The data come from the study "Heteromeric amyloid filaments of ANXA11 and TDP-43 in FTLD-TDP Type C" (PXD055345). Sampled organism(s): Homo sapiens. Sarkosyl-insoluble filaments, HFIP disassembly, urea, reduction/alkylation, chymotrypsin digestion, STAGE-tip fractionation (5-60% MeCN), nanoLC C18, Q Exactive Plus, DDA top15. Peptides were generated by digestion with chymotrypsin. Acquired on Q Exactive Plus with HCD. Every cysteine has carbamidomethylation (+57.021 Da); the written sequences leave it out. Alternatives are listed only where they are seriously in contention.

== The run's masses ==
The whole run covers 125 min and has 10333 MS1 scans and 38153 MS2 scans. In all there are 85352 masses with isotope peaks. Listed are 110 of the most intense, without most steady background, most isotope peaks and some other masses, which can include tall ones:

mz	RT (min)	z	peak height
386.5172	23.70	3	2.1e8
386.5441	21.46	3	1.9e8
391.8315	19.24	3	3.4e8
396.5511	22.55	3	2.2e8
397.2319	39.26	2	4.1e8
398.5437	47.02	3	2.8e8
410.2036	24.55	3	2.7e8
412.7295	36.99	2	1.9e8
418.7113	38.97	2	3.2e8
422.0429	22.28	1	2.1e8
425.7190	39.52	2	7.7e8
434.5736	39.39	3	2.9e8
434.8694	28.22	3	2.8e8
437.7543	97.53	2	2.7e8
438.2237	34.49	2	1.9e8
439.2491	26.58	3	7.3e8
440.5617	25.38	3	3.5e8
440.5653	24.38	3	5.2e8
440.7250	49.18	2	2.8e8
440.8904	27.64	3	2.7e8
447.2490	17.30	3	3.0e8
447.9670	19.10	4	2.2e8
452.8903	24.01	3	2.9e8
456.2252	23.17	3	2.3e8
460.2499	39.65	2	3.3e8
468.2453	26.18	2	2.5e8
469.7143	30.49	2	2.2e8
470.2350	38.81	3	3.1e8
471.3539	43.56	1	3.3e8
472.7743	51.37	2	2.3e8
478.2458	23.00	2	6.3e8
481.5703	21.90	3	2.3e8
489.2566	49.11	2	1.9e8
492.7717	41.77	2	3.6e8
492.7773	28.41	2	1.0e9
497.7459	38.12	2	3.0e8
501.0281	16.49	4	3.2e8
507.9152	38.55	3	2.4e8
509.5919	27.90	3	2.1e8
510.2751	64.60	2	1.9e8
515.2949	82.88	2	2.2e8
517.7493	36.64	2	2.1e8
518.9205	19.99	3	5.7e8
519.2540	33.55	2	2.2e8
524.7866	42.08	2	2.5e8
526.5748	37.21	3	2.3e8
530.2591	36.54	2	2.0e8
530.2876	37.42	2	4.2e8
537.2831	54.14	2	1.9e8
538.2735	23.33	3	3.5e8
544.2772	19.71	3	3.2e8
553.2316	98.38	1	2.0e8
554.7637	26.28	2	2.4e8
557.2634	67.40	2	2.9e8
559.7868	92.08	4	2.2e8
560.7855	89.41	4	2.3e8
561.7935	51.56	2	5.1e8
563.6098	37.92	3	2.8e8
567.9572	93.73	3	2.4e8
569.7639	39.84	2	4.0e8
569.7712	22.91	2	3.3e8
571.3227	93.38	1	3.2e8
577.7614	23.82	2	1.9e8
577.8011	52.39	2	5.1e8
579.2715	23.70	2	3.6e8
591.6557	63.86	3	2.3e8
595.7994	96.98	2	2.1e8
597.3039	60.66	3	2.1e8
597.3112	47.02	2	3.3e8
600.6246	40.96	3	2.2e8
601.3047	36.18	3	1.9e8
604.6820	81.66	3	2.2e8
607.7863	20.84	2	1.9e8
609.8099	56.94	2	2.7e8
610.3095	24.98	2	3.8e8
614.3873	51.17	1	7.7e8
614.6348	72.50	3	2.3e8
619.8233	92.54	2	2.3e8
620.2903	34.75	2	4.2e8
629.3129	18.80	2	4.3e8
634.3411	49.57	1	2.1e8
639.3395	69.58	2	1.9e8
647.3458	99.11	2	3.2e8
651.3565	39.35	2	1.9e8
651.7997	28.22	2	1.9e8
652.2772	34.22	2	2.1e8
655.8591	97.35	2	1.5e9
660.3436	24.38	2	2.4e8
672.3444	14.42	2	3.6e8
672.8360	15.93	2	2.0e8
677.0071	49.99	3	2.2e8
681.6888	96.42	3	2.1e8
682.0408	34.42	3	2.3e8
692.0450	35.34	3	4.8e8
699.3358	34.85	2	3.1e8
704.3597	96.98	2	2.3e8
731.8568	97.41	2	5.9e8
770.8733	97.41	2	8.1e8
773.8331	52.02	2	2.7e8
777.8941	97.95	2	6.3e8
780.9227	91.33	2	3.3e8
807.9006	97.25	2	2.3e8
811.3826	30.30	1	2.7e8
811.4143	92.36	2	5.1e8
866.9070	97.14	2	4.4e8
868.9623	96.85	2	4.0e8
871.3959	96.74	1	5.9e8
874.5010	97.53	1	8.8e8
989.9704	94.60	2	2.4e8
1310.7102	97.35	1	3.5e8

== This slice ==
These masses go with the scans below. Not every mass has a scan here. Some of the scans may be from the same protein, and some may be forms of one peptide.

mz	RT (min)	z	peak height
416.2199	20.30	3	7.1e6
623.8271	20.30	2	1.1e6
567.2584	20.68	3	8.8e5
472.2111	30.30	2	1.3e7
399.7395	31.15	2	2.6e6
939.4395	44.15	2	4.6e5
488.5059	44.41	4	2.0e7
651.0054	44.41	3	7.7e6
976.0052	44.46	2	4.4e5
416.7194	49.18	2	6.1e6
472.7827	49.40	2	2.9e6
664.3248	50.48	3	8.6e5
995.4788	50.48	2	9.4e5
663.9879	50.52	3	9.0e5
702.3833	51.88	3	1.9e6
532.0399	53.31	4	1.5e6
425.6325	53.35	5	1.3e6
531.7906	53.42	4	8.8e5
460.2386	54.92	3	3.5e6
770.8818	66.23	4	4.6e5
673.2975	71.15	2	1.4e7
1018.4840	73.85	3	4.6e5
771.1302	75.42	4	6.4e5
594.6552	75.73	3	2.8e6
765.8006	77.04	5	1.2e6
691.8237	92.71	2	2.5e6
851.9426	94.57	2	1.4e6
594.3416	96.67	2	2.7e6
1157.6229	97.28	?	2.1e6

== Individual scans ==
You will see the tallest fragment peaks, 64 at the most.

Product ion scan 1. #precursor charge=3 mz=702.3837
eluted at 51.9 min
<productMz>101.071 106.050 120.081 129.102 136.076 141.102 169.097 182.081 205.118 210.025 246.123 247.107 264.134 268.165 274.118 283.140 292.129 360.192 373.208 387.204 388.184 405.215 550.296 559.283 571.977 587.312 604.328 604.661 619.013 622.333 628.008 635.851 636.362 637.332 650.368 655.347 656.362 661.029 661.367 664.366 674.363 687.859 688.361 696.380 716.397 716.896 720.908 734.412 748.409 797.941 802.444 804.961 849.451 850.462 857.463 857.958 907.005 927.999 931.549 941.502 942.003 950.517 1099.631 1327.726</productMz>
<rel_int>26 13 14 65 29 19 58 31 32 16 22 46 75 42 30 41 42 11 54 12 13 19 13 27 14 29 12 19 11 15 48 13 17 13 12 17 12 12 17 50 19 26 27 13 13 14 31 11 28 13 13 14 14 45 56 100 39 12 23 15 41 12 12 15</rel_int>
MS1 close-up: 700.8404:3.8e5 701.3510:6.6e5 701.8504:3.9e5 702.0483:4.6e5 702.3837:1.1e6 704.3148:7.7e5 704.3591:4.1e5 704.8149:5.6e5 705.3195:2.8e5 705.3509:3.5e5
Marked peaks:
- 106.050: y1 +S
- 205.118: y2 +V
- 373.208: y4 +PA
- 655.347: y7 +PGQ
- 716.397: y14^2
- 850.462: y17^2 +GPN
- 907.005: y18^2 +I
- 292.129: b2 +QY
- 405.215: b3 +I
- 559.283: b5 +GP
- 802.444: b15^2
- 950.517: b18^2 +QPA
- 637.332: y7-H2O
- 274.118: b2-H2O
- 387.204: b3-H2O
- 388.184: b3-NH3
- 716.896: b13-NH3^2
- 857.463: b16-H2O^2
- 857.958: b16-NH3^2
- 941.502: b18-H2O^2
- 942.003: b18-NH3^2
- 101.071: a1
- 264.134: a2
- 696.380: p-NH3^3
- 141.102: int PA-CO
- 169.097: int PA
- 268.165: int IGP
- 283.140: int PGQ
- 550.296: int PGLPGQ
- 136.076: imm. Y
First choice: QYIGPNQPRKPGLPGQPAVS isolated at M+1 90%
From: Serine--tRNA ligase, mitochondrial (SARS2, Q9NP81)

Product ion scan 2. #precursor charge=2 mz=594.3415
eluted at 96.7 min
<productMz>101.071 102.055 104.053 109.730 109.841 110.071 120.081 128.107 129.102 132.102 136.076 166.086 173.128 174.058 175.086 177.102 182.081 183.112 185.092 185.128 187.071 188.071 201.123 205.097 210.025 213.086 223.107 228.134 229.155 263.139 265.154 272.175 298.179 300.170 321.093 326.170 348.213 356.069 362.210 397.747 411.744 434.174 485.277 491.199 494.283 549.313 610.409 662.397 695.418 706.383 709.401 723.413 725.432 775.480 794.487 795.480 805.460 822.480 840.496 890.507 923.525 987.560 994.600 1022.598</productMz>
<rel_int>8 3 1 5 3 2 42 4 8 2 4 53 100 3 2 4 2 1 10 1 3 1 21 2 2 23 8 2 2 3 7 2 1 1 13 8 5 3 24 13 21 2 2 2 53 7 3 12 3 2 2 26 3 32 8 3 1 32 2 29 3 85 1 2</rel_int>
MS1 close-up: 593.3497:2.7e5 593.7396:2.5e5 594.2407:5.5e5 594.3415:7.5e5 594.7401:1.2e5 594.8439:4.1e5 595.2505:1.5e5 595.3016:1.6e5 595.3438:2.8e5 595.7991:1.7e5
Marked peaks:
- 166.086: y1 +F
- 265.154: y2 +V
- 549.313: y5 +RGA
- 662.397: y6 +L
- 775.480: y7 +L
- 890.507: y8 +D
- 987.560: y9 +P
- 494.283: y9^2
- 201.123: b2 +TV
- 298.179: b3 +P
- 923.525: b9
- 1022.598: b10 +V
- 485.277: y9-H2O^2
- 183.112: b2-H2O
- 173.128: a2
- 994.600: a10
- 185.092: int PD-CO
- 213.086: int PD
- 228.134: int GAV
- 326.170: int PDL
- 120.081: imm. F
First choice: TVPDLLRGAVF 99%
From: Serine--tRNA ligase, mitochondrial (SARS2, Q9NP81)

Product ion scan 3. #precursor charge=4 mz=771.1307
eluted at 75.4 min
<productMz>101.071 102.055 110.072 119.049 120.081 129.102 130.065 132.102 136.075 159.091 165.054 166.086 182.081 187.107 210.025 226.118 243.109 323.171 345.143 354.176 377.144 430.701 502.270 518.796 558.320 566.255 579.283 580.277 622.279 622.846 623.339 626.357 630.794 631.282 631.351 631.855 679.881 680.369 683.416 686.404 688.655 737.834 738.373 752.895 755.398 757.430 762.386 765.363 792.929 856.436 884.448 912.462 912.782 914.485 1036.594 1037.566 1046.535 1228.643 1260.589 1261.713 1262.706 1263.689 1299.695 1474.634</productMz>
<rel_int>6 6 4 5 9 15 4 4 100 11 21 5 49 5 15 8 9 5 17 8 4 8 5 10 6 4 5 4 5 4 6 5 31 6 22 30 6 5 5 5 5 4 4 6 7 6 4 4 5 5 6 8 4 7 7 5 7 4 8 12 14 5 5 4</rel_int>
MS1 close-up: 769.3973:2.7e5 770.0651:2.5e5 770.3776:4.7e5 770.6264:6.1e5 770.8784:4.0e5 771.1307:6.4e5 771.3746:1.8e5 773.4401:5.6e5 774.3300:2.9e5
Marked peaks:
- 182.081: y1 +Y
- 345.143: y2 +Y
- 129.102: b2^2 +KK
- 683.416: b6
- 1036.594: b9 +PQQ
- 518.796: b9^2
- 1261.713: b12 +PGA
- 631.351: b12^2
- 679.881: b13^2 +P
- 558.320: b10-H2O^2
- 622.846: b12-NH3^2
- 226.118: int QP
- 323.171: int PPQ
- 354.176: int QQP
- 566.255: int PPQQD
- 101.071: imm. Q
- 102.055: imm. E
- 136.075: imm. Y
- 159.091: imm. W
- 631.855: b12^2 isotope
- 1262.706: b12 isotope
First choice: KKIGQQPQQPGAPPQQDYTKAWEEYY isolated at M+3 80%; KKIGQQPQQPGAPPQ(deam)QDYTKAWEEYY isolated at M+2 10%
A deamidated peptide is hard to tell from a heavier isotope of the unmodified one.
From: Far upstream element-binding protein 2 (KHSRP, Q92945)

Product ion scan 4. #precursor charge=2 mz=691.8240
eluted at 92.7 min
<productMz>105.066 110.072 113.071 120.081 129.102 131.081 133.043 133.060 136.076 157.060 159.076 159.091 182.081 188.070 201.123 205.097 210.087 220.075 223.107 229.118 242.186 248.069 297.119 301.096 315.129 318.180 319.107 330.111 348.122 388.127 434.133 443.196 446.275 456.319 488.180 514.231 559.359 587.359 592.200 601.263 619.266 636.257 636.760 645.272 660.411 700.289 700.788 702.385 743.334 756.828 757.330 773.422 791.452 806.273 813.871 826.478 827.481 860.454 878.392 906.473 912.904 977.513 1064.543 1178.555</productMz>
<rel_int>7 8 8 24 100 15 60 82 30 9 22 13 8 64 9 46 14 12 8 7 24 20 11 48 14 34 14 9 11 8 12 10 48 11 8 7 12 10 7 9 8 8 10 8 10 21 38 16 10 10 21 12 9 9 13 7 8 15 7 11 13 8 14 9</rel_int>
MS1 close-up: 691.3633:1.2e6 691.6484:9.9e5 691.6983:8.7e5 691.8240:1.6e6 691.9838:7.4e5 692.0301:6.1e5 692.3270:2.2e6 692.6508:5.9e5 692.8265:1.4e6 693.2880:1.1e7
Marked peaks:
- 205.097: y1 +W
- 318.180: y2 +L
- 446.275: y3 +K
- 559.359: y4 +I
- 660.411: y5 +T
- 791.452: y6 +M
- 906.473: y7 +D
- 977.513: y8 +A
- 1064.543: y9 +S
- 159.076: b2 +AS
- 319.107: b3 +C
- 592.200: b6 +SAD
- 1178.555: b11
- 301.096: b3-H2O
- 388.127: b4-H2O
- 806.273: b8-H2O
- 131.081: a2
- 330.111: int DMT-H2O
- 348.122: int DMT
- 434.133: int CSAD
- 456.319: int TIKL
- 133.043: imm. C(cam)
- 159.091: imm. W
First choice: ASCSADMTIKLW 99%
From: Platelet-activating factor acetylhydrolase IB subunit beta (PAFAH1B1, P43034)

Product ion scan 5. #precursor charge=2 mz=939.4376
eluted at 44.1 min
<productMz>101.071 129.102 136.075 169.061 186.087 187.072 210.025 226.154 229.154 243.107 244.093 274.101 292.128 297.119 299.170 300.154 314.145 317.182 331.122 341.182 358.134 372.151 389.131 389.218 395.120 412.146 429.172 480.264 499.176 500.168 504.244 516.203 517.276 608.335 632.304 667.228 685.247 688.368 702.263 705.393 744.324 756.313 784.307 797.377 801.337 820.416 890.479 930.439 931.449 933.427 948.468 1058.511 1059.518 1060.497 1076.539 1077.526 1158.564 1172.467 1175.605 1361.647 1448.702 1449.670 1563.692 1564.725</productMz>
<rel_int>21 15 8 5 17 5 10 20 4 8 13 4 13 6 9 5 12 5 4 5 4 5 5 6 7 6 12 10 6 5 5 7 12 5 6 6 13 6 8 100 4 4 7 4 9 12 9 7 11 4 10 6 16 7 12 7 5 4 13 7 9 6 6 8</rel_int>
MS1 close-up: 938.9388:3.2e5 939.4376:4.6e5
Marked peaks:
- 317.182: y3 +QGL
- 608.335: y5 +KY
- 705.393: y6 +P
- 820.416: y7 +D
- 948.468: y8 +Q
- 1076.539: y9 +Q
- 1175.605: y10 +V
- 1361.647: y12 +GE
- 1448.702: y13 +S
- 186.087: b2 +AN
- 314.145: b3 +Q
- 429.172: b4 +D
- 516.203: b5 +S
- 702.263: b7 +GE
- 801.337: b8 +V
- 1172.467: b11 +QQD
- 299.170: y3-H2O
- 300.154: y3-NH3
- 688.368: y6-NH3
- 931.449: y8-NH3
- 1058.511: y9-H2O
- 1059.518: y9-NH3
- 1158.564: y10-NH3
- 169.061: b2-NH3
- 297.119: b3-NH3
- 412.146: b4-NH3
- 499.176: b5-NH3
- 685.247: b7-NH3
- 784.307: b8-NH3
- 187.072: int GE
- 226.154: int PK
- 243.107: int NQ
- 244.093: int QD
- 274.101: int SGE
- 292.128: int YQ
- 331.122: int QDS
- 341.182: int DPK
- 358.134: int NQD
- 372.151: int QQD
- 389.131: int DSGE
- 389.218: int PKY
- 504.244: int DPKY
- 517.276: int PKYQ
- 101.071: imm. Q
- 136.075: imm. Y
First choice: ANQDSGEVQQDPKYQGL isolated at M+1 99%
From: Serine--tRNA ligase, mitochondrial (SARS2, Q9NP81)

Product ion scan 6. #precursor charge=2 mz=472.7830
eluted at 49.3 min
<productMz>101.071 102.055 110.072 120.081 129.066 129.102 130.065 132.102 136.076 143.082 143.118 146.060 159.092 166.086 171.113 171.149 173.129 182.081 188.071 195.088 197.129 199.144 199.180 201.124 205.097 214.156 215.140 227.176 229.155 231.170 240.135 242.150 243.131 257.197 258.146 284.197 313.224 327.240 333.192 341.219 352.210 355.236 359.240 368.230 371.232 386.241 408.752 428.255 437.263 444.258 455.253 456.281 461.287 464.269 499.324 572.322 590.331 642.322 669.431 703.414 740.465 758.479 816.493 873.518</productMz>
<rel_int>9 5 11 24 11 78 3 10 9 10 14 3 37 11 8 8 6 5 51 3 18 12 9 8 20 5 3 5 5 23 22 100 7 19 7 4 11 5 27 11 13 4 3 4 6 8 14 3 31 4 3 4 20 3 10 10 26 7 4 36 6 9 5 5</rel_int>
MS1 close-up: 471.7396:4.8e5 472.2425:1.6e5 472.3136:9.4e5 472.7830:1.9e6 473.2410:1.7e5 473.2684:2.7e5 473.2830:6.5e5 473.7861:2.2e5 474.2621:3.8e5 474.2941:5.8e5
Marked peaks:
- 205.097: y1 +W
- 333.192: y2 +K
- 461.287: y3 +K
- 590.331: y4 +E
- 703.414: y5 +L
- 352.210: y5^2
- 816.493: y6 +L
- 408.752: y6^2
- 873.518: y7 +G
- 437.263: y7^2
- 129.066: b2 +AG
- 242.150: b3 +L
- 355.236: b4 +L
- 740.465: b7 +EKK
- 444.258: y3-NH3
- 572.322: y4-H2O
- 428.255: y7-H2O^2
- 101.071: a2
- 214.156: a3
- 327.240: a4
- 464.269: p-NH3^2
- 143.118: int GL-CO
- 171.113: int GL
- 199.180: int LL-CO
- 227.176: int LL
- 240.135: int EK-H2O
- 257.197: int KK
- 258.146: int EK
- 284.197: int GLL
- 368.230: int EKK-H2O
- 371.232: int LEK
- 386.241: int EKK
- 499.324: int LEKK
- 102.055: imm. E
- 159.092: imm. W
First choice: AGLLEKKW 99%
From: Platelet-activating factor acetylhydrolase IB subunit beta (PAFAH1B1, P43034)

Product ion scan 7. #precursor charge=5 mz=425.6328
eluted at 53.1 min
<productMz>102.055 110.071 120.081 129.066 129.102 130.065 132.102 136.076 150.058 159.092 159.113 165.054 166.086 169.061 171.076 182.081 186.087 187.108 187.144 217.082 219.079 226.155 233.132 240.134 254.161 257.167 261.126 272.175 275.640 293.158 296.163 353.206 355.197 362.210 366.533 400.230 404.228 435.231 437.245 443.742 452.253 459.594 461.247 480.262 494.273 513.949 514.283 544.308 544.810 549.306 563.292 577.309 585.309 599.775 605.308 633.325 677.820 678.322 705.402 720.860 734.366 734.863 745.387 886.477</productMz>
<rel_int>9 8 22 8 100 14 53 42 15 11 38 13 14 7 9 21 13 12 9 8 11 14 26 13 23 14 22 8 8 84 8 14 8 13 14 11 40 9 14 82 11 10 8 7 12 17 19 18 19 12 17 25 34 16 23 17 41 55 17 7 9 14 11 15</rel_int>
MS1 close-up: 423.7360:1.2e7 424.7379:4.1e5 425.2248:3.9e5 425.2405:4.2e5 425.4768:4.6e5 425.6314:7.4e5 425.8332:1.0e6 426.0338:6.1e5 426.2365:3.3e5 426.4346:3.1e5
Marked peaks:
- 182.081: y1 +Y
- 633.325: y5
- 886.477: y7 +PR
- 443.742: y7^2
- 296.163: y7^3
- 513.949: y12^3
- 186.087: b2 +GQ
- 585.309: b5 +KRD
- 293.158: b5^2
- 563.292: b9^2
- 435.231: y7-NH3^2
- 169.061: b2-NH3
- 461.247: b8-H2O^2
- 355.197: int PKE
- 400.230: int KRD
- 452.253: int PPEK
- 577.309: int PRPPE
- 705.402: int PRPPEK
- 102.055: imm. E
- 136.076: imm. Y
- 159.092: imm. W
- 514.283: y12^3 isotope
First choice: GQKRDPKEWIPRPPEKY 90%
From: Platelet-activating factor acetylhydrolase IB subunit beta (PAFAH1B1, P43034)

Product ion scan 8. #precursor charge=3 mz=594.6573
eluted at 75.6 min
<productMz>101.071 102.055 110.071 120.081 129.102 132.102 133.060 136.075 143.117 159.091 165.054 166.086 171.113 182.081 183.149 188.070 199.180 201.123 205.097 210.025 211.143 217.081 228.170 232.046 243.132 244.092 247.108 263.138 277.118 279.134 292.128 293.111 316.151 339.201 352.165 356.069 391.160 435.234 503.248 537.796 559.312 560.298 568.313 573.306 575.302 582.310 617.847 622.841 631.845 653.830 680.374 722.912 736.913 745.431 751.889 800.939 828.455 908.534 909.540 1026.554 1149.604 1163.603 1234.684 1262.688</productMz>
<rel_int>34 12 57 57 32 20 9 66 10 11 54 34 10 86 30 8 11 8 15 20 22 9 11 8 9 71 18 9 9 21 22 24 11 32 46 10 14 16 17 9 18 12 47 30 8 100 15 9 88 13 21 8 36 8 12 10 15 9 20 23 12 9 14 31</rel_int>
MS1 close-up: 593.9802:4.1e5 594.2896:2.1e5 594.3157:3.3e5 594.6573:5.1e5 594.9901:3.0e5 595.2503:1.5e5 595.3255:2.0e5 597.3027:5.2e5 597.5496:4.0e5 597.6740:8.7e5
Marked peaks:
- 182.081: y1 +Y
- 171.113: b2 +LG
- 828.455: b8
- 1026.554: b10 +PT
- 1163.603: b11 +H
- 582.310: b11^2
- 1262.688: b12 +V
- 631.845: b12^2
- 680.374: b13^2 +P
- 736.913: b14^2 +L
- 800.939: b15^2 +Q
- 292.128: y2-H2O
- 293.111: y2-NH3
- 503.248: y4-NH3
- 573.306: b11-H2O^2
- 622.841: b12-H2O^2
- 143.117: a2
- 1234.684: a12
- 183.149: int PL-CO
- 211.143: int PL
- 217.081: int TD
- 339.201: int PLQ
- 435.234: int PTHV
- 101.071: imm. Q
- 110.071: imm. H
- 136.075: imm. Y
First choice: LGTDRITAPTHVPLQY 99%
From: Serine--tRNA ligase, mitochondrial (SARS2, Q9NP81)

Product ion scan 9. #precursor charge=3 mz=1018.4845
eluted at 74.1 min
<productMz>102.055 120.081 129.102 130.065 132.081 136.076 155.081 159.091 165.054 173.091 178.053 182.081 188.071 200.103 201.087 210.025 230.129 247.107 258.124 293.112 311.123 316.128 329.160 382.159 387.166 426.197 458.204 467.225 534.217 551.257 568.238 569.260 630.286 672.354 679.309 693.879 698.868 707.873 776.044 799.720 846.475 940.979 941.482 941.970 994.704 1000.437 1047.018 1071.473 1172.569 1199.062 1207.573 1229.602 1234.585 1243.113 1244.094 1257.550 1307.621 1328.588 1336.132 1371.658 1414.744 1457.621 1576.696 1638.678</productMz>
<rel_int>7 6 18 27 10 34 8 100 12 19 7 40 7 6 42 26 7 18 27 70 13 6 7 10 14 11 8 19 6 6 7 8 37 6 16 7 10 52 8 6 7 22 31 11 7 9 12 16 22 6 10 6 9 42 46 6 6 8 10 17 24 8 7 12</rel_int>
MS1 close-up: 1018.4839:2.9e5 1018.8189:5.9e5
Marked peaks:
- 182.081: y1 +Y
- 311.123: y2 +E
- 382.159: y3 +A
- 568.238: y4 +W
- 846.475: b7
- 672.354: b14^2
- 1414.744: b15 +A
- 707.873: b15^2
- 940.979: b20^2
- 1047.018: b22^2 +PD
- 1207.573: b25^2 +YSA
- 1243.113: b26^2 +A
- 1336.132: b27^2 +W
- 1371.658: b28^2 +A
- 293.112: y2-H2O
- 698.868: b15-H2O^2
- 1199.062: b25-NH3^2
- 1234.585: b26-NH3^2
- 155.081: int GP
- 173.091: int AT
- 200.103: int QA
- 201.087: int AE
- 230.129: int AW-CO
- 258.124: int AW
- 329.160: int AAW
- 387.166: int WAE
- 458.204: int AWAE
- 467.225: int PPGSQ
- 534.217: int PDYSA
- 102.055: imm. E
- 136.076: imm. Y
- 159.091: imm. W
- 941.482: b20^2 isotope
First choice: YKKQAQVATGGGPGAPPGSQPDYSAAWAEY isolated at M+1 90%
From: Far upstream element-binding protein 2 (KHSRP, Q92945)

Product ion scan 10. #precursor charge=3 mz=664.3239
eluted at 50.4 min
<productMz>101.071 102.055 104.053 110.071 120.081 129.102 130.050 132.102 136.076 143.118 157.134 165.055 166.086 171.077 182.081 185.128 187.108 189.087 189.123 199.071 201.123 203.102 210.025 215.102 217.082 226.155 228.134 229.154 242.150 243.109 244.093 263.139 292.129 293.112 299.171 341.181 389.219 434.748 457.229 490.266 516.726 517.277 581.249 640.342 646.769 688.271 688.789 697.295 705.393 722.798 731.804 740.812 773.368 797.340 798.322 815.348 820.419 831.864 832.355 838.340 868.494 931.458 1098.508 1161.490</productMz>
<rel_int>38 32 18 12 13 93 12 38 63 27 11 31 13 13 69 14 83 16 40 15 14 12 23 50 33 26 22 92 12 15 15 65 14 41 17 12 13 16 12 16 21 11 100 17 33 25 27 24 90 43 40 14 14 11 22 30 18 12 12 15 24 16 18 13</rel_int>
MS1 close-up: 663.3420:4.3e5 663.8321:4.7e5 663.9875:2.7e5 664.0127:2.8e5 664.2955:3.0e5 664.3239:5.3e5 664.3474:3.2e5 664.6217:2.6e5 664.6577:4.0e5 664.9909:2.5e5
Marked peaks:
- 132.102: y1 +L
- 189.123: y2 +G
- 705.393: y6
- 820.419: y7 +D
- 185.128: b2 +LA
- 299.171: b3 +N
- 815.348: b8
- 931.458: y8-NH3
- 773.368: y14-H2O^2
- 797.340: b8-H2O
- 798.322: b8-NH3
- 157.134: a2
- 341.181: int DPK
- 389.219: int PKY
- 517.277: int PKYQ
- 101.071: imm. Q
- 102.055: imm. E
- 136.076: imm. Y
First choice: LANQDSGEVQQDPKYQGL isolated at M+1 90%
From: Serine--tRNA ligase, mitochondrial (SARS2, Q9NP81)

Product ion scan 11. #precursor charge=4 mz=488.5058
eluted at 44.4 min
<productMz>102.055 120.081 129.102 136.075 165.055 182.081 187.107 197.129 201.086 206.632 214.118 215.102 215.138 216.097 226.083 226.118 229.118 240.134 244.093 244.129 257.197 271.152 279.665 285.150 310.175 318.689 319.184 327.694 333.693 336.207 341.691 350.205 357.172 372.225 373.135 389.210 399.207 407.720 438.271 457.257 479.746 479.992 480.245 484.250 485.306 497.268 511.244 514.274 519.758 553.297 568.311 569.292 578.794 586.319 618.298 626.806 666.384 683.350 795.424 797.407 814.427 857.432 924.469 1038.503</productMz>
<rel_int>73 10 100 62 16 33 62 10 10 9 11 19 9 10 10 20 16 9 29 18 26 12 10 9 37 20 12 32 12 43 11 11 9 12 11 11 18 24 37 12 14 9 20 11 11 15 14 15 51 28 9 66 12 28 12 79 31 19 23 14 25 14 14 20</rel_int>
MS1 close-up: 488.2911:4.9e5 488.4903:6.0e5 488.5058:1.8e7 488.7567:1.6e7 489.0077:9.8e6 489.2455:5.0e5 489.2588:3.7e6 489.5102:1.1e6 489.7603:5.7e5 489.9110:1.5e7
Marked peaks:
- 182.081: y1 +Y
- 310.175: y2 +K
- 438.271: y3 +K
- 553.297: y4 +D
- 666.384: y5 +L
- 333.693: y5^2
- 795.424: y6 +E
- 924.469: y7 +E
- 1038.503: y8 +N
- 519.758: y8^2
- 569.292: y9^2 +V
- 626.806: y10^2 +D
- 683.350: y11^2 +L
- 257.197: b2 +KK
- 129.102: b2^2
- 586.319: b5 +EAE
- 350.205: b6^2 +L
- 814.427: b7 +D
- 407.720: b7^2
- 457.257: b8^2 +V
- 514.274: b9^2 +N
- 578.794: b10^2 +E
- 389.210: y6-H2O^2
- 511.244: y8-NH3^2
- 618.298: y10-NH3^2
- 568.311: b5-H2O
- 285.150: b5-NH3^2
- 341.691: b6-NH3^2
- 797.407: b7-NH3
- 399.207: b7-NH3^2
- 484.250: p-NH3^4
- 187.107: int DV-CO
- 201.086: int EA
- 214.118: int VN
- 215.102: int DV
- 216.097: int NE-CO
- 226.083: int NE-H2O
- 229.118: int LD
- 244.093: int NE
- 244.129: int DK
- 372.225: int DKK
- 373.135: int NEE
- 485.306: int LDKK
- 102.055: imm. E
- 136.075: imm. Y
First choice: KKEAELDVNEELDKKY 99%
From: Platelet-activating factor acetylhydrolase IB subunit beta (PAFAH1B1, P43034)

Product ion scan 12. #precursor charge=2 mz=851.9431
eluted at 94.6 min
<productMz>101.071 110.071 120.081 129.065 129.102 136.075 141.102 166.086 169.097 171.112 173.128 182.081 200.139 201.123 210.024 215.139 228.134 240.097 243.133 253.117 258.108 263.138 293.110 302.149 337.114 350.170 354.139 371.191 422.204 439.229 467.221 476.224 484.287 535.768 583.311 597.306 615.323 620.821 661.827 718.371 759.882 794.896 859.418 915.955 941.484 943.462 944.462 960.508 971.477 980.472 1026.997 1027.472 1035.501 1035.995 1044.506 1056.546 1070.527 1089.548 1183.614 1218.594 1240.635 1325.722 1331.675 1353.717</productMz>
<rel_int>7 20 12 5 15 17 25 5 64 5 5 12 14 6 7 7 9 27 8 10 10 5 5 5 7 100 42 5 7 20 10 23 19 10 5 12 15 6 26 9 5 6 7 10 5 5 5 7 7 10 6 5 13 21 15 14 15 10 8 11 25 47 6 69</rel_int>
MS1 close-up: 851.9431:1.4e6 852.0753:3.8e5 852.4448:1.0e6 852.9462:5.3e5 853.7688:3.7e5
Marked peaks:
- 182.081: y1 +Y
- 253.117: y2 +A
- 350.170: y3 +P
- 484.287: b4
- 615.323: b5 +M
- 941.484: b8 +PTQ
- 1070.527: b9 +E
- 535.768: b9^2
- 1183.614: b10 +L
- 1240.635: b11 +G
- 620.821: b11^2
- 1353.717: b12 +L
- 1325.722: a12
- 371.191: int QEL
- 101.071: imm. Q
- 136.075: imm. Y
First choice: RVLDMPTQELGLPAY 99%
From: Serine--tRNA ligase, mitochondrial (SARS2, Q9NP81)

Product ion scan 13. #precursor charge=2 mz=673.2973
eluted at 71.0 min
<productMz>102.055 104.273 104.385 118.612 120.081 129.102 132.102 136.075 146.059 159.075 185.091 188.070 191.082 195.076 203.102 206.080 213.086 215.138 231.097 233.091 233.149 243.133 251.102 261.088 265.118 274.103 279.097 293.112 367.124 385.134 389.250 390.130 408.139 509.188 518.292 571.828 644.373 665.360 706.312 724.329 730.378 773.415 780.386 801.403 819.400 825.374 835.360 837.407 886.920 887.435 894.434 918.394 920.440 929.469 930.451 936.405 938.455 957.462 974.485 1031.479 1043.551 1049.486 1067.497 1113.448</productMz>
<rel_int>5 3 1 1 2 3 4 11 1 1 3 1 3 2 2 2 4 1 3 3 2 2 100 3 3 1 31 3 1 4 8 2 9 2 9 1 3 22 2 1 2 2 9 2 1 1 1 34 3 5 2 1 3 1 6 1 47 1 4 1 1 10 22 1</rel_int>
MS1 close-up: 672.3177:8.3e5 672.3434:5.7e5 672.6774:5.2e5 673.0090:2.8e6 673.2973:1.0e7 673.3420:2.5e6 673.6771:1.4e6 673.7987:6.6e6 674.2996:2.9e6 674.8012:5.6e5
Marked peaks:
- 132.102: y1 +L
- 233.149: y2 +T
- 389.250: y3 +R
- 518.292: y4 +E
- 665.360: y5 +F
- 780.386: y6 +D
- 837.407: y7 +G
- 938.455: y8 +T
- 1067.497: y9 +E
- 279.097: b2 +DY
- 408.139: b3 +E
- 509.188: b4 +T
- 1113.448: b9
- 215.138: y2-H2O
- 819.400: y7-H2O
- 920.440: y8-H2O
- 1049.486: y9-H2O
- 261.088: b2-H2O
- 390.130: b3-H2O
- 251.102: a2
- 159.075: int TG
- 203.102: int ET-CO
- 213.086: int ET-H2O
- 231.097: int ET
- 265.118: int YE-CO
- 274.103: int TGD
- 293.112: int YE
- 102.055: imm. E
- 120.081: imm. F
- 136.075: imm. Y
First choice: DYETGDFERTL 99%
From: Platelet-activating factor acetylhydrolase IB subunit beta (PAFAH1B1, P43034)

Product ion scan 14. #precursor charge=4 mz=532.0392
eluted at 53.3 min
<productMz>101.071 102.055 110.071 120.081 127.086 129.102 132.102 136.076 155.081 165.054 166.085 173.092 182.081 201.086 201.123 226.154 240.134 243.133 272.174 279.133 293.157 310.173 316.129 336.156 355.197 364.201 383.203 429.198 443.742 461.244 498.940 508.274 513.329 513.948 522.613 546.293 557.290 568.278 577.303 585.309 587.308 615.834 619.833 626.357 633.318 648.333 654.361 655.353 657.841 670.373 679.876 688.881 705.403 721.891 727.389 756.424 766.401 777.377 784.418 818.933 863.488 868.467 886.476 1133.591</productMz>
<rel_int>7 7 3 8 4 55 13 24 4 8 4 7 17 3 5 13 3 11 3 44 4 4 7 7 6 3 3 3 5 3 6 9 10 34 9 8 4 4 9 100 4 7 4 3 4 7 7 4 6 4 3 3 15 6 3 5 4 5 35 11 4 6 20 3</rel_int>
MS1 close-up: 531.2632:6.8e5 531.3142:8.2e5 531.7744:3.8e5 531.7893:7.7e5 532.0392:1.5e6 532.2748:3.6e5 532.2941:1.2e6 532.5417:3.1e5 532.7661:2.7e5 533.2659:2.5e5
Marked peaks:
- 182.081: y1 +Y
- 310.173: y2 +K
- 633.318: y5 +PPE
- 886.476: y7 +PR
- 443.742: y7^2
- 657.841: y10^2 +EWI
- 721.891: y11^2 +K
- 513.948: y12^3 +P
- 585.309: b5
- 293.157: b5^2
- 619.833: b10^2
- 868.467: y7-H2O
- 818.933: y13-H2O^2
- 568.278: b5-NH3
- 461.244: b8-H2O^2
- 355.197: int PKE
- 654.361: int PKEWI
- 705.403: int PRPPEK
- 101.071: imm. Q
- 102.055: imm. E
- 136.076: imm. Y
First choice: GQKRDPKEWIPRPPEKY isolated at M+1 90%
From: Platelet-activating factor acetylhydrolase IB subunit beta (PAFAH1B1, P43034)

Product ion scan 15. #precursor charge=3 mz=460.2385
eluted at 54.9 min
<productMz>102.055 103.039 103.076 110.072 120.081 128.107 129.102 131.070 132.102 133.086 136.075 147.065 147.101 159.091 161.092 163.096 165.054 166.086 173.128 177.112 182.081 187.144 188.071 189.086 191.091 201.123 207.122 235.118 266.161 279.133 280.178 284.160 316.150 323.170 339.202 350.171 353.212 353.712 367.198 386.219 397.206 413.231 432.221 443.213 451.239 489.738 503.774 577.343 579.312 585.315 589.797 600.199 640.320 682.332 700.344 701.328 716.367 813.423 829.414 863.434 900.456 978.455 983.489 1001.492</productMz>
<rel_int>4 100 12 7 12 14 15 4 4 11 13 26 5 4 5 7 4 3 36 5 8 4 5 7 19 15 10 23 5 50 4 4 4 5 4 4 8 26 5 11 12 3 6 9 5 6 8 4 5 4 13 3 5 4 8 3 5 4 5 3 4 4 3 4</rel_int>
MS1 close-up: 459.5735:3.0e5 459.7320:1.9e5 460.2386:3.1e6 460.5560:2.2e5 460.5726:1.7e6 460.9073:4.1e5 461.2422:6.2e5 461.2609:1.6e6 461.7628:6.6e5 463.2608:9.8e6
Marked peaks:
- 182.081: y1 +Y
- 279.133: y2 +P
- 350.171: y3 +A
- 579.312: y5 +KT
- 716.367: y6 +H
- 863.434: y7 +F
- 432.221: y7^2
- 978.455: y8 +D
- 489.738: y8^2
- 589.797: y10^2 +SL
- 640.320: y11^2 +T
- 201.123: b2 +VT
- 173.128: a2
- 316.150: int SLD
- 413.231: int FHK
- 110.072: imm. H
- 120.081: imm. F
- 136.075: imm. Y
First choice: VTSLDFHKTAPY 99%
From: Platelet-activating factor acetylhydrolase IB subunit beta (PAFAH1B1, P43034)

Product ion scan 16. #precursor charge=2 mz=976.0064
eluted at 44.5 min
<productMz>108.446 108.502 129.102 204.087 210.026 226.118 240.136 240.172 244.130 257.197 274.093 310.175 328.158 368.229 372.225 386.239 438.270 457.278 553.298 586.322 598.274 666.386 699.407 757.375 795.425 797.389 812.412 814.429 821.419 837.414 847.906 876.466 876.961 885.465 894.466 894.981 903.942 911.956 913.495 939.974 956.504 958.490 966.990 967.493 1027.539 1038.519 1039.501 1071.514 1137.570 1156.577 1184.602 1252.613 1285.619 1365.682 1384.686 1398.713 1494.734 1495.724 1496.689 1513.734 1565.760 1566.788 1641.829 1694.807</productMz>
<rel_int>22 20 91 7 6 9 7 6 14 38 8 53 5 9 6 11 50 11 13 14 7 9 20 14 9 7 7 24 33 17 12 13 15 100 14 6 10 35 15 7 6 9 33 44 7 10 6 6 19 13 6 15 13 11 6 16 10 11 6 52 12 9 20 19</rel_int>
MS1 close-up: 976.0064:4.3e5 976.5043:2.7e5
The same neutral mass as scan 11, in a different charge state and at about the same time. The peaks in common include scan 11's b5, b7, y2, y3, y4, y5, y6 and y8.
Marked peaks:
- 310.175: y2 +KY
- 438.270: y3 +K
- 553.298: y4 +D
- 666.386: y5 +L
- 795.425: y6 +E
- 1038.519: y8 +NE
- 1137.570: y9 +V
- 1252.613: y10 +D
- 1365.682: y11 +L
- 1494.734: y12 +E
- 1565.760: y13 +A
- 1694.807: y14 +E
- 847.906: y14^2
- 911.956: y15^2 +K
- 257.197: b2 +KK
- 386.239: b3 +E
- 457.278: b4 +A
- 586.322: b5 +E
- 699.407: b6 +L
- 814.429: b7 +D
- 913.495: b8 +V
- 1027.539: b9 +N
- 1156.577: b10 +E
- 1285.619: b11 +E
- 1398.713: b12 +L
- 1513.734: b13 +D
- 757.375: b13^2
- 1641.829: b14 +K
- 821.419: b14^2
- 885.465: b15^2 +K
- 240.172: b2-NH3
- 368.229: b3-H2O
- 797.389: b7-NH3
- 1495.724: b13-H2O
- 1496.689: b13-NH3
- 812.412: b14-H2O^2
- 876.466: b15-H2O^2
- 876.961: b15-NH3^2
- 966.990: p-H2O^2
- 967.493: p-NH3^2
- 244.130: int DK
- 372.225: int DKK
First choice: KKEAELDVNEELDKKY 99%
From: Platelet-activating factor acetylhydrolase IB subunit beta (PAFAH1B1, P43034)

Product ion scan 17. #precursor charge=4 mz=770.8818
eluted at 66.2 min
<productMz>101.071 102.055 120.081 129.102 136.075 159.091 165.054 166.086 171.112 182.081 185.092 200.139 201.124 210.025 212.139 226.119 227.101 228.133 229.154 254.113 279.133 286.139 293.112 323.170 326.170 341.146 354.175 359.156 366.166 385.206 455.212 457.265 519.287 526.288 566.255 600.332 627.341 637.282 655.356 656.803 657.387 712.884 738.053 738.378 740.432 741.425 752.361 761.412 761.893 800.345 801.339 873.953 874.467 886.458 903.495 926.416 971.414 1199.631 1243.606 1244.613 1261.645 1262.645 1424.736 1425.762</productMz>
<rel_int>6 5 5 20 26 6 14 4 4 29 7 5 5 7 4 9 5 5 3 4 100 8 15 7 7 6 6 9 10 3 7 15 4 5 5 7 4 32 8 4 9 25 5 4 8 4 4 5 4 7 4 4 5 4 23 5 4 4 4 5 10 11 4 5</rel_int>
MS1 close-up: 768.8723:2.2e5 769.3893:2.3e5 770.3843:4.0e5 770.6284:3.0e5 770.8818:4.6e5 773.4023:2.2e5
Marked peaks:
- 182.081: y1 +Y
- 926.416: y7
- 1199.631: b10
- 600.332: b10^2
- 712.884: b13^2 +PGA
- 761.412: b14^2 +P
- 873.953: b16^2 +PQ
- 293.112: y2-H2O
- 455.212: y7-NH3^2
- 226.119: int PGA
- 323.170: int PPQ
- 354.175: int QQP
- 566.255: int PPQQD
- 101.071: imm. Q
- 102.055: imm. E
- 136.075: imm. Y
- 159.091: imm. W
First choice: YKKIGQQPQQPGAPPQQDYTKAWEEY isolated at M+2 60%
From: Far upstream element-binding protein 2 (KHSRP, Q92945), if the peptide is right

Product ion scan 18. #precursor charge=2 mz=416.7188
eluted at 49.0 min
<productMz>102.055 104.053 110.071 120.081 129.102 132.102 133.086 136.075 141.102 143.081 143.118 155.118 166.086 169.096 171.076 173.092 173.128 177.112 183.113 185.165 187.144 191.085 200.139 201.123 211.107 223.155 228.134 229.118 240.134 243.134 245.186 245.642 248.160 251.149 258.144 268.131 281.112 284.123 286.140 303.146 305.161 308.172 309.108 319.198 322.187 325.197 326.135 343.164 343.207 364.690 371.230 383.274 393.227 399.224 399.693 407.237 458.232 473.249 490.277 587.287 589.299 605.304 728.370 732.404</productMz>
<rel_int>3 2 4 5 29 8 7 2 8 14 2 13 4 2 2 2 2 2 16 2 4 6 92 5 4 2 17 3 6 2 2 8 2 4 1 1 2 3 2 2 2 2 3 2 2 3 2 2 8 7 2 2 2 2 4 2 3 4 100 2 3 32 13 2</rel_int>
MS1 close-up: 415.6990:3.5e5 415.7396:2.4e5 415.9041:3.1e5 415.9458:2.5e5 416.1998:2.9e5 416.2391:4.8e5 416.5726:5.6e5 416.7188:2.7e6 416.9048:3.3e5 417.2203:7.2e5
Marked peaks:
- 166.086: y1 +F
- 322.187: y2 +R
- 393.227: y3 +A
- 490.277: y4 +P
- 245.642: y4^2
- 605.304: y5 +D
- 228.134: b2 +NI
- 343.164: b3 +D
- 305.161: y2-NH3
- 473.249: y4-NH3
- 211.107: b2-NH3
- 326.135: b3-NH3
- 200.139: a2
- 141.102: int PA-CO
- 169.096: int PA
- 201.123: int ID-CO
- 229.118: int ID
- 284.123: int DPA
- 325.197: int PAR
- 120.081: imm. F
First choice: NIDPARF 99%
From: Serine--tRNA ligase, mitochondrial (SARS2, Q9NP81)

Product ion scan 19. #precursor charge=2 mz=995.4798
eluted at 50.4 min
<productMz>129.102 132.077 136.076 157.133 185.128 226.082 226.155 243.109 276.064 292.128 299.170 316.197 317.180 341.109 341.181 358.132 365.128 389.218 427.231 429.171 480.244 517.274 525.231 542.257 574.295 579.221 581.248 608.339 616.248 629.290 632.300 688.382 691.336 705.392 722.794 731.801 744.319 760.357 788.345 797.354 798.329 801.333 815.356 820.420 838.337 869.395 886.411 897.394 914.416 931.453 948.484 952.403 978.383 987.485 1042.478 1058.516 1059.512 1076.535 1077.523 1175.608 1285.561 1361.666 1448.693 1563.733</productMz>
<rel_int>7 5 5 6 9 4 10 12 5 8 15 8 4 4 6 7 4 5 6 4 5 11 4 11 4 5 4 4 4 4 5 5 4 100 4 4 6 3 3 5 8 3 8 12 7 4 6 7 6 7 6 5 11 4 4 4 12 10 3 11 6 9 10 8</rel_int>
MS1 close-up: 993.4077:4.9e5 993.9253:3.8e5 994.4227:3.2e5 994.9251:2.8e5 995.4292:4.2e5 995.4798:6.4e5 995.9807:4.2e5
Marked peaks:
- 317.180: y3 +QGL
- 480.244: y4 +Y
- 608.339: y5 +K
- 705.392: y6 +P
- 820.420: y7 +D
- 948.484: y8 +Q
- 1076.535: y9 +Q
- 1175.608: y10 +V
- 1361.666: y12 +GE
- 1448.693: y13 +S
- 1563.733: y14 +D
- 185.128: b2 +LA
- 299.170: b3 +N
- 427.231: b4 +Q
- 542.257: b5 +D
- 629.290: b6 +S
- 815.356: b8 +GE
- 914.416: b9 +V
- 1042.478: b10 +Q
- 1285.561: b12 +QD
- 931.453: y8-NH3
- 1058.516: y9-H2O
- 1059.512: y9-NH3
- 525.231: b5-NH3
- 798.329: b8-NH3
- 897.394: b9-NH3
- 157.133: a2
- 226.155: int PK
- 243.109: int NQ
- 292.128: int YQ
- 341.181: int DPK
- 389.218: int PKY
- 429.171: int ANQD
- 517.274: int PKYQ
- 574.295: int PKYQG
- 136.076: imm. Y
First choice: LANQDSGEVQQDPKYQGL 99%
From: Serine--tRNA ligase, mitochondrial (SARS2, Q9NP81)

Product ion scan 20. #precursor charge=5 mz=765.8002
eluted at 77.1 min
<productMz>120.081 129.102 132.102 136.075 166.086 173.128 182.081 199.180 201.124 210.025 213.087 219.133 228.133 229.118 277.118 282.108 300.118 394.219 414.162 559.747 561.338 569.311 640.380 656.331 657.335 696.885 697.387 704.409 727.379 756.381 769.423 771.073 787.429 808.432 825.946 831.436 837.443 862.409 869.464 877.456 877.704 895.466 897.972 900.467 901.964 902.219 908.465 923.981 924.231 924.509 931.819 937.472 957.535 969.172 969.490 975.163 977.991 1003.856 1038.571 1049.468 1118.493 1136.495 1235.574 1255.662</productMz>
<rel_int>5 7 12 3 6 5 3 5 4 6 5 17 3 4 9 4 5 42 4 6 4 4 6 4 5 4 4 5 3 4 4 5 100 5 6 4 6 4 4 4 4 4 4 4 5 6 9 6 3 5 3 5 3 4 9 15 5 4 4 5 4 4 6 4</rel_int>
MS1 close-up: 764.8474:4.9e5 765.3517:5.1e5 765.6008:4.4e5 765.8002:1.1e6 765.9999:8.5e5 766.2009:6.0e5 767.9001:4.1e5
Marked peaks:
- 132.102: y1 +L
- 219.133: y2 +S
- 561.338: y5 +RSV
- 787.429: y7 +PE
- 394.219: y7^2
- 957.535: y9 +GL
- 657.335: y13^2
- 1038.571: b10
- 640.380: b12^2 +KI
- 704.409: b13^2 +Q
- 825.946: b15^2 +QD
- 869.464: b16^2 +S
- 897.972: b17^2 +G
- 977.991: b18^2 +C
- 808.432: b22^3
- 1255.662: b23^2 +S
- 837.443: b23^3
- 975.163: b28^3
- 201.124: y2-H2O
- 769.423: y7-H2O
- 969.490: b18-NH3^2
- 199.180: a2
- 213.087: int PD
- 228.133: int IN
- 282.108: int SPD-H2O
- 300.118: int SPD
- 414.162: int PDSGG
- 656.331: int PERSVS
First choice: IIGRGGEQINKIQQDSGCKVQISPDSGGLPERSVSL isolated at M+2 90%
From: Far upstream element-binding protein 2 (KHSRP, Q92945)

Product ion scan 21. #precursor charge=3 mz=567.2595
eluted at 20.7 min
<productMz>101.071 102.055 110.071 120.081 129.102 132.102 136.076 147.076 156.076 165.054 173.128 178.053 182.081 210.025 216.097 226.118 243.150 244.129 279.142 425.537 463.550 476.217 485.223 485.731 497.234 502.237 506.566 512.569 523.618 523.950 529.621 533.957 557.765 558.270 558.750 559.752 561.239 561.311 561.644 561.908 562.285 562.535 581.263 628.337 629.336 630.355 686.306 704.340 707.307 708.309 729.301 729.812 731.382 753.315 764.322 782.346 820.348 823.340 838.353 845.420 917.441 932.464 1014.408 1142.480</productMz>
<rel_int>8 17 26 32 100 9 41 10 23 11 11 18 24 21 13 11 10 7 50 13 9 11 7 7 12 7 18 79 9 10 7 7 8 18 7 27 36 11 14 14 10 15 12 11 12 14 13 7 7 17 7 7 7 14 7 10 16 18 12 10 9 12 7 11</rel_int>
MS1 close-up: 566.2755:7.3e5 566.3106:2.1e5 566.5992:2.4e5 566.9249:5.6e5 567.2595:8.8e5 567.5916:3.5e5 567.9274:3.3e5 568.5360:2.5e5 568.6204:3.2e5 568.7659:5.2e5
Marked peaks:
- 182.081: y1 +Y
- 581.263: y4 +RNE
- 753.315: y6 +GD
- 1014.408: y9 +GGF
- 1142.480: y10 +Q
- 707.307: y12^2 +RD
- 279.142: b4^2
- 502.237: b9^2
- 559.752: b10^2 +D
- 782.346: b7-NH3
- 686.306: b12-NH3^2
- 561.239: p-NH3^3
- 101.071: imm. Q
- 102.055: imm. E
- 120.081: imm. F
- 136.076: imm. Y
First choice: RERDQGGFGDRNEY isolated at M+1 99%
From: Far upstream element-binding protein 2 (KHSRP, Q92945)

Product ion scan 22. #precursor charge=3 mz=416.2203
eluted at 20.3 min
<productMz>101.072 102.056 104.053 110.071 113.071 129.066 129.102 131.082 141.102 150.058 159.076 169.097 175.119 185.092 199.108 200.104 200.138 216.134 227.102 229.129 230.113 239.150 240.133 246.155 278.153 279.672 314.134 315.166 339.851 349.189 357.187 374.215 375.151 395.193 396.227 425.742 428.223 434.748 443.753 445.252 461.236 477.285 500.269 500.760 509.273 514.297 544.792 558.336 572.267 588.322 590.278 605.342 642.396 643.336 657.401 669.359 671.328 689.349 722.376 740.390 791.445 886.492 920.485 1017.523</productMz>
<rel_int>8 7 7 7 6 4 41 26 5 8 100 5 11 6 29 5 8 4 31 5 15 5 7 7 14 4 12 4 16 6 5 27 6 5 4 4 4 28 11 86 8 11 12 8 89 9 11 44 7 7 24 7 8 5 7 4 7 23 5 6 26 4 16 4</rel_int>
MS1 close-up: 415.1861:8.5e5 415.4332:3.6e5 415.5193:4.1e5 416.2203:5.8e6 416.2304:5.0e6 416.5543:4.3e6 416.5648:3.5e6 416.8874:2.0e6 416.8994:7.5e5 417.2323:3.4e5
Marked peaks:
- 150.058: y1 +M
- 278.153: y2 +K
- 349.189: y3 +A
- 477.285: y4 +K
- 605.342: y5 +Q
- 791.445: y7 +SV
- 396.227: y7^2
- 920.485: y8 +E
- 509.273: y9^2 +P
- 339.851: y9^3
- 544.792: y10^2 +A
- 159.076: b2 +TG
- 230.113: b3 +A
- 588.322: y5-NH3
- 500.269: y9-H2O^2
- 500.760: y9-NH3^2
- 131.082: a2
- 314.134: int PES
- 315.166: int SVQ
- 669.359: int PESVQK
- 101.072: imm. Q
- 102.056: imm. E
- 104.053: imm. M
First choice: TGAPESVQKAKM 99%
From: Far upstream element-binding protein 2 (KHSRP, Q92945)

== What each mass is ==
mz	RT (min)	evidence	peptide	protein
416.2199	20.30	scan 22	TGAPESVQKAKM	KHSRP
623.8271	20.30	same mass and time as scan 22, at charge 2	TGAPESVQKAKM	KHSRP
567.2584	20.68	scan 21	RERDQGGFGDRNEY isolated at M+1	KHSRP
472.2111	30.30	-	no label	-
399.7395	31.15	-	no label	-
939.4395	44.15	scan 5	ANQDSGEVQQDPKYQGL isolated at M+1	SARS2
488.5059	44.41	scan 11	KKEAELDVNEELDKKY	PAFAH1B1
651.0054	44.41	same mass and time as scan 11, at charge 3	KKEAELDVNEELDKKY	PAFAH1B1
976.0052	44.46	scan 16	KKEAELDVNEELDKKY	PAFAH1B1
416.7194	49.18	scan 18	NIDPARF	SARS2
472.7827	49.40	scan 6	AGLLEKKW	PAFAH1B1
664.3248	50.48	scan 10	LANQDSGEVQQDPKYQGL isolated at M+1	SARS2
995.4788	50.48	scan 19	LANQDSGEVQQDPKYQGL	SARS2
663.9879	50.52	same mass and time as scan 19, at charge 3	LANQDSGEVQQDPKYQGL	SARS2
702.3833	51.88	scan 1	QYIGPNQPRKPGLPGQPAVS isolated at M+1	SARS2
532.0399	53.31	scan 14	GQKRDPKEWIPRPPEKY isolated at M+1	PAFAH1B1
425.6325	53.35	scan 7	GQKRDPKEWIPRPPEKY	PAFAH1B1
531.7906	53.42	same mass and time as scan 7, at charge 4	GQKRDPKEWIPRPPEKY	PAFAH1B1
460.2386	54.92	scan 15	VTSLDFHKTAPY	PAFAH1B1
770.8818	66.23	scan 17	YKKIGQQPQQPGAPPQQDYTKAWEEY isolated at M+2 (uncertain)	KHSRP, if the peptide is right
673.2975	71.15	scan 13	DYETGDFERTL	PAFAH1B1
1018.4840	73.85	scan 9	YKKQAQVATGGGPGAPPGSQPDYSAAWAEY isolated at M+1	KHSRP
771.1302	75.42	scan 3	KKIGQQPQQPGAPPQQDYTKAWEEYY isolated at M+3 (uncertain)	KHSRP
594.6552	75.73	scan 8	LGTDRITAPTHVPLQY	SARS2
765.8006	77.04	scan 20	IIGRGGEQINKIQQDSGCKVQISPDSGGLPERSVSL isolated at M+2	KHSRP
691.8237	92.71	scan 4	ASCSADMTIKLW	PAFAH1B1
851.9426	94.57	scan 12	RVLDMPTQELGLPAY	SARS2
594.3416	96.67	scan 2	TVPDLLRGAVF	SARS2
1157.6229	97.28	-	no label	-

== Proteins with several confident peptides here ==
- Scans 1, 2, 5, 8, 10, 12, 18 and 19: 7 peptides of Serine--tRNA ligase, mitochondrial (SARS2, Q9NP81). These scans cover residues 121-138, 259-269, 285-291, 387-401 and 485-518 of its 518 residues.
- Scans 3, 9, 20, 21 and 22: 5 peptides of Far upstream element-binding protein 2 (KHSRP, Q92945). These scans cover residues 159-206, 304-317 and 627-681 of its 711 residues. Scan 17 may belong here too.
- Scans 4, 6, 7, 11, 13, 14, 15 and 16: 6 peptides of Platelet-activating factor acetylhydrolase IB subunit beta (PAFAH1B1, P43034). These scans cover residues 32-55, 86-102, 136-146, 166-177 and 383-394 of its 410 residues.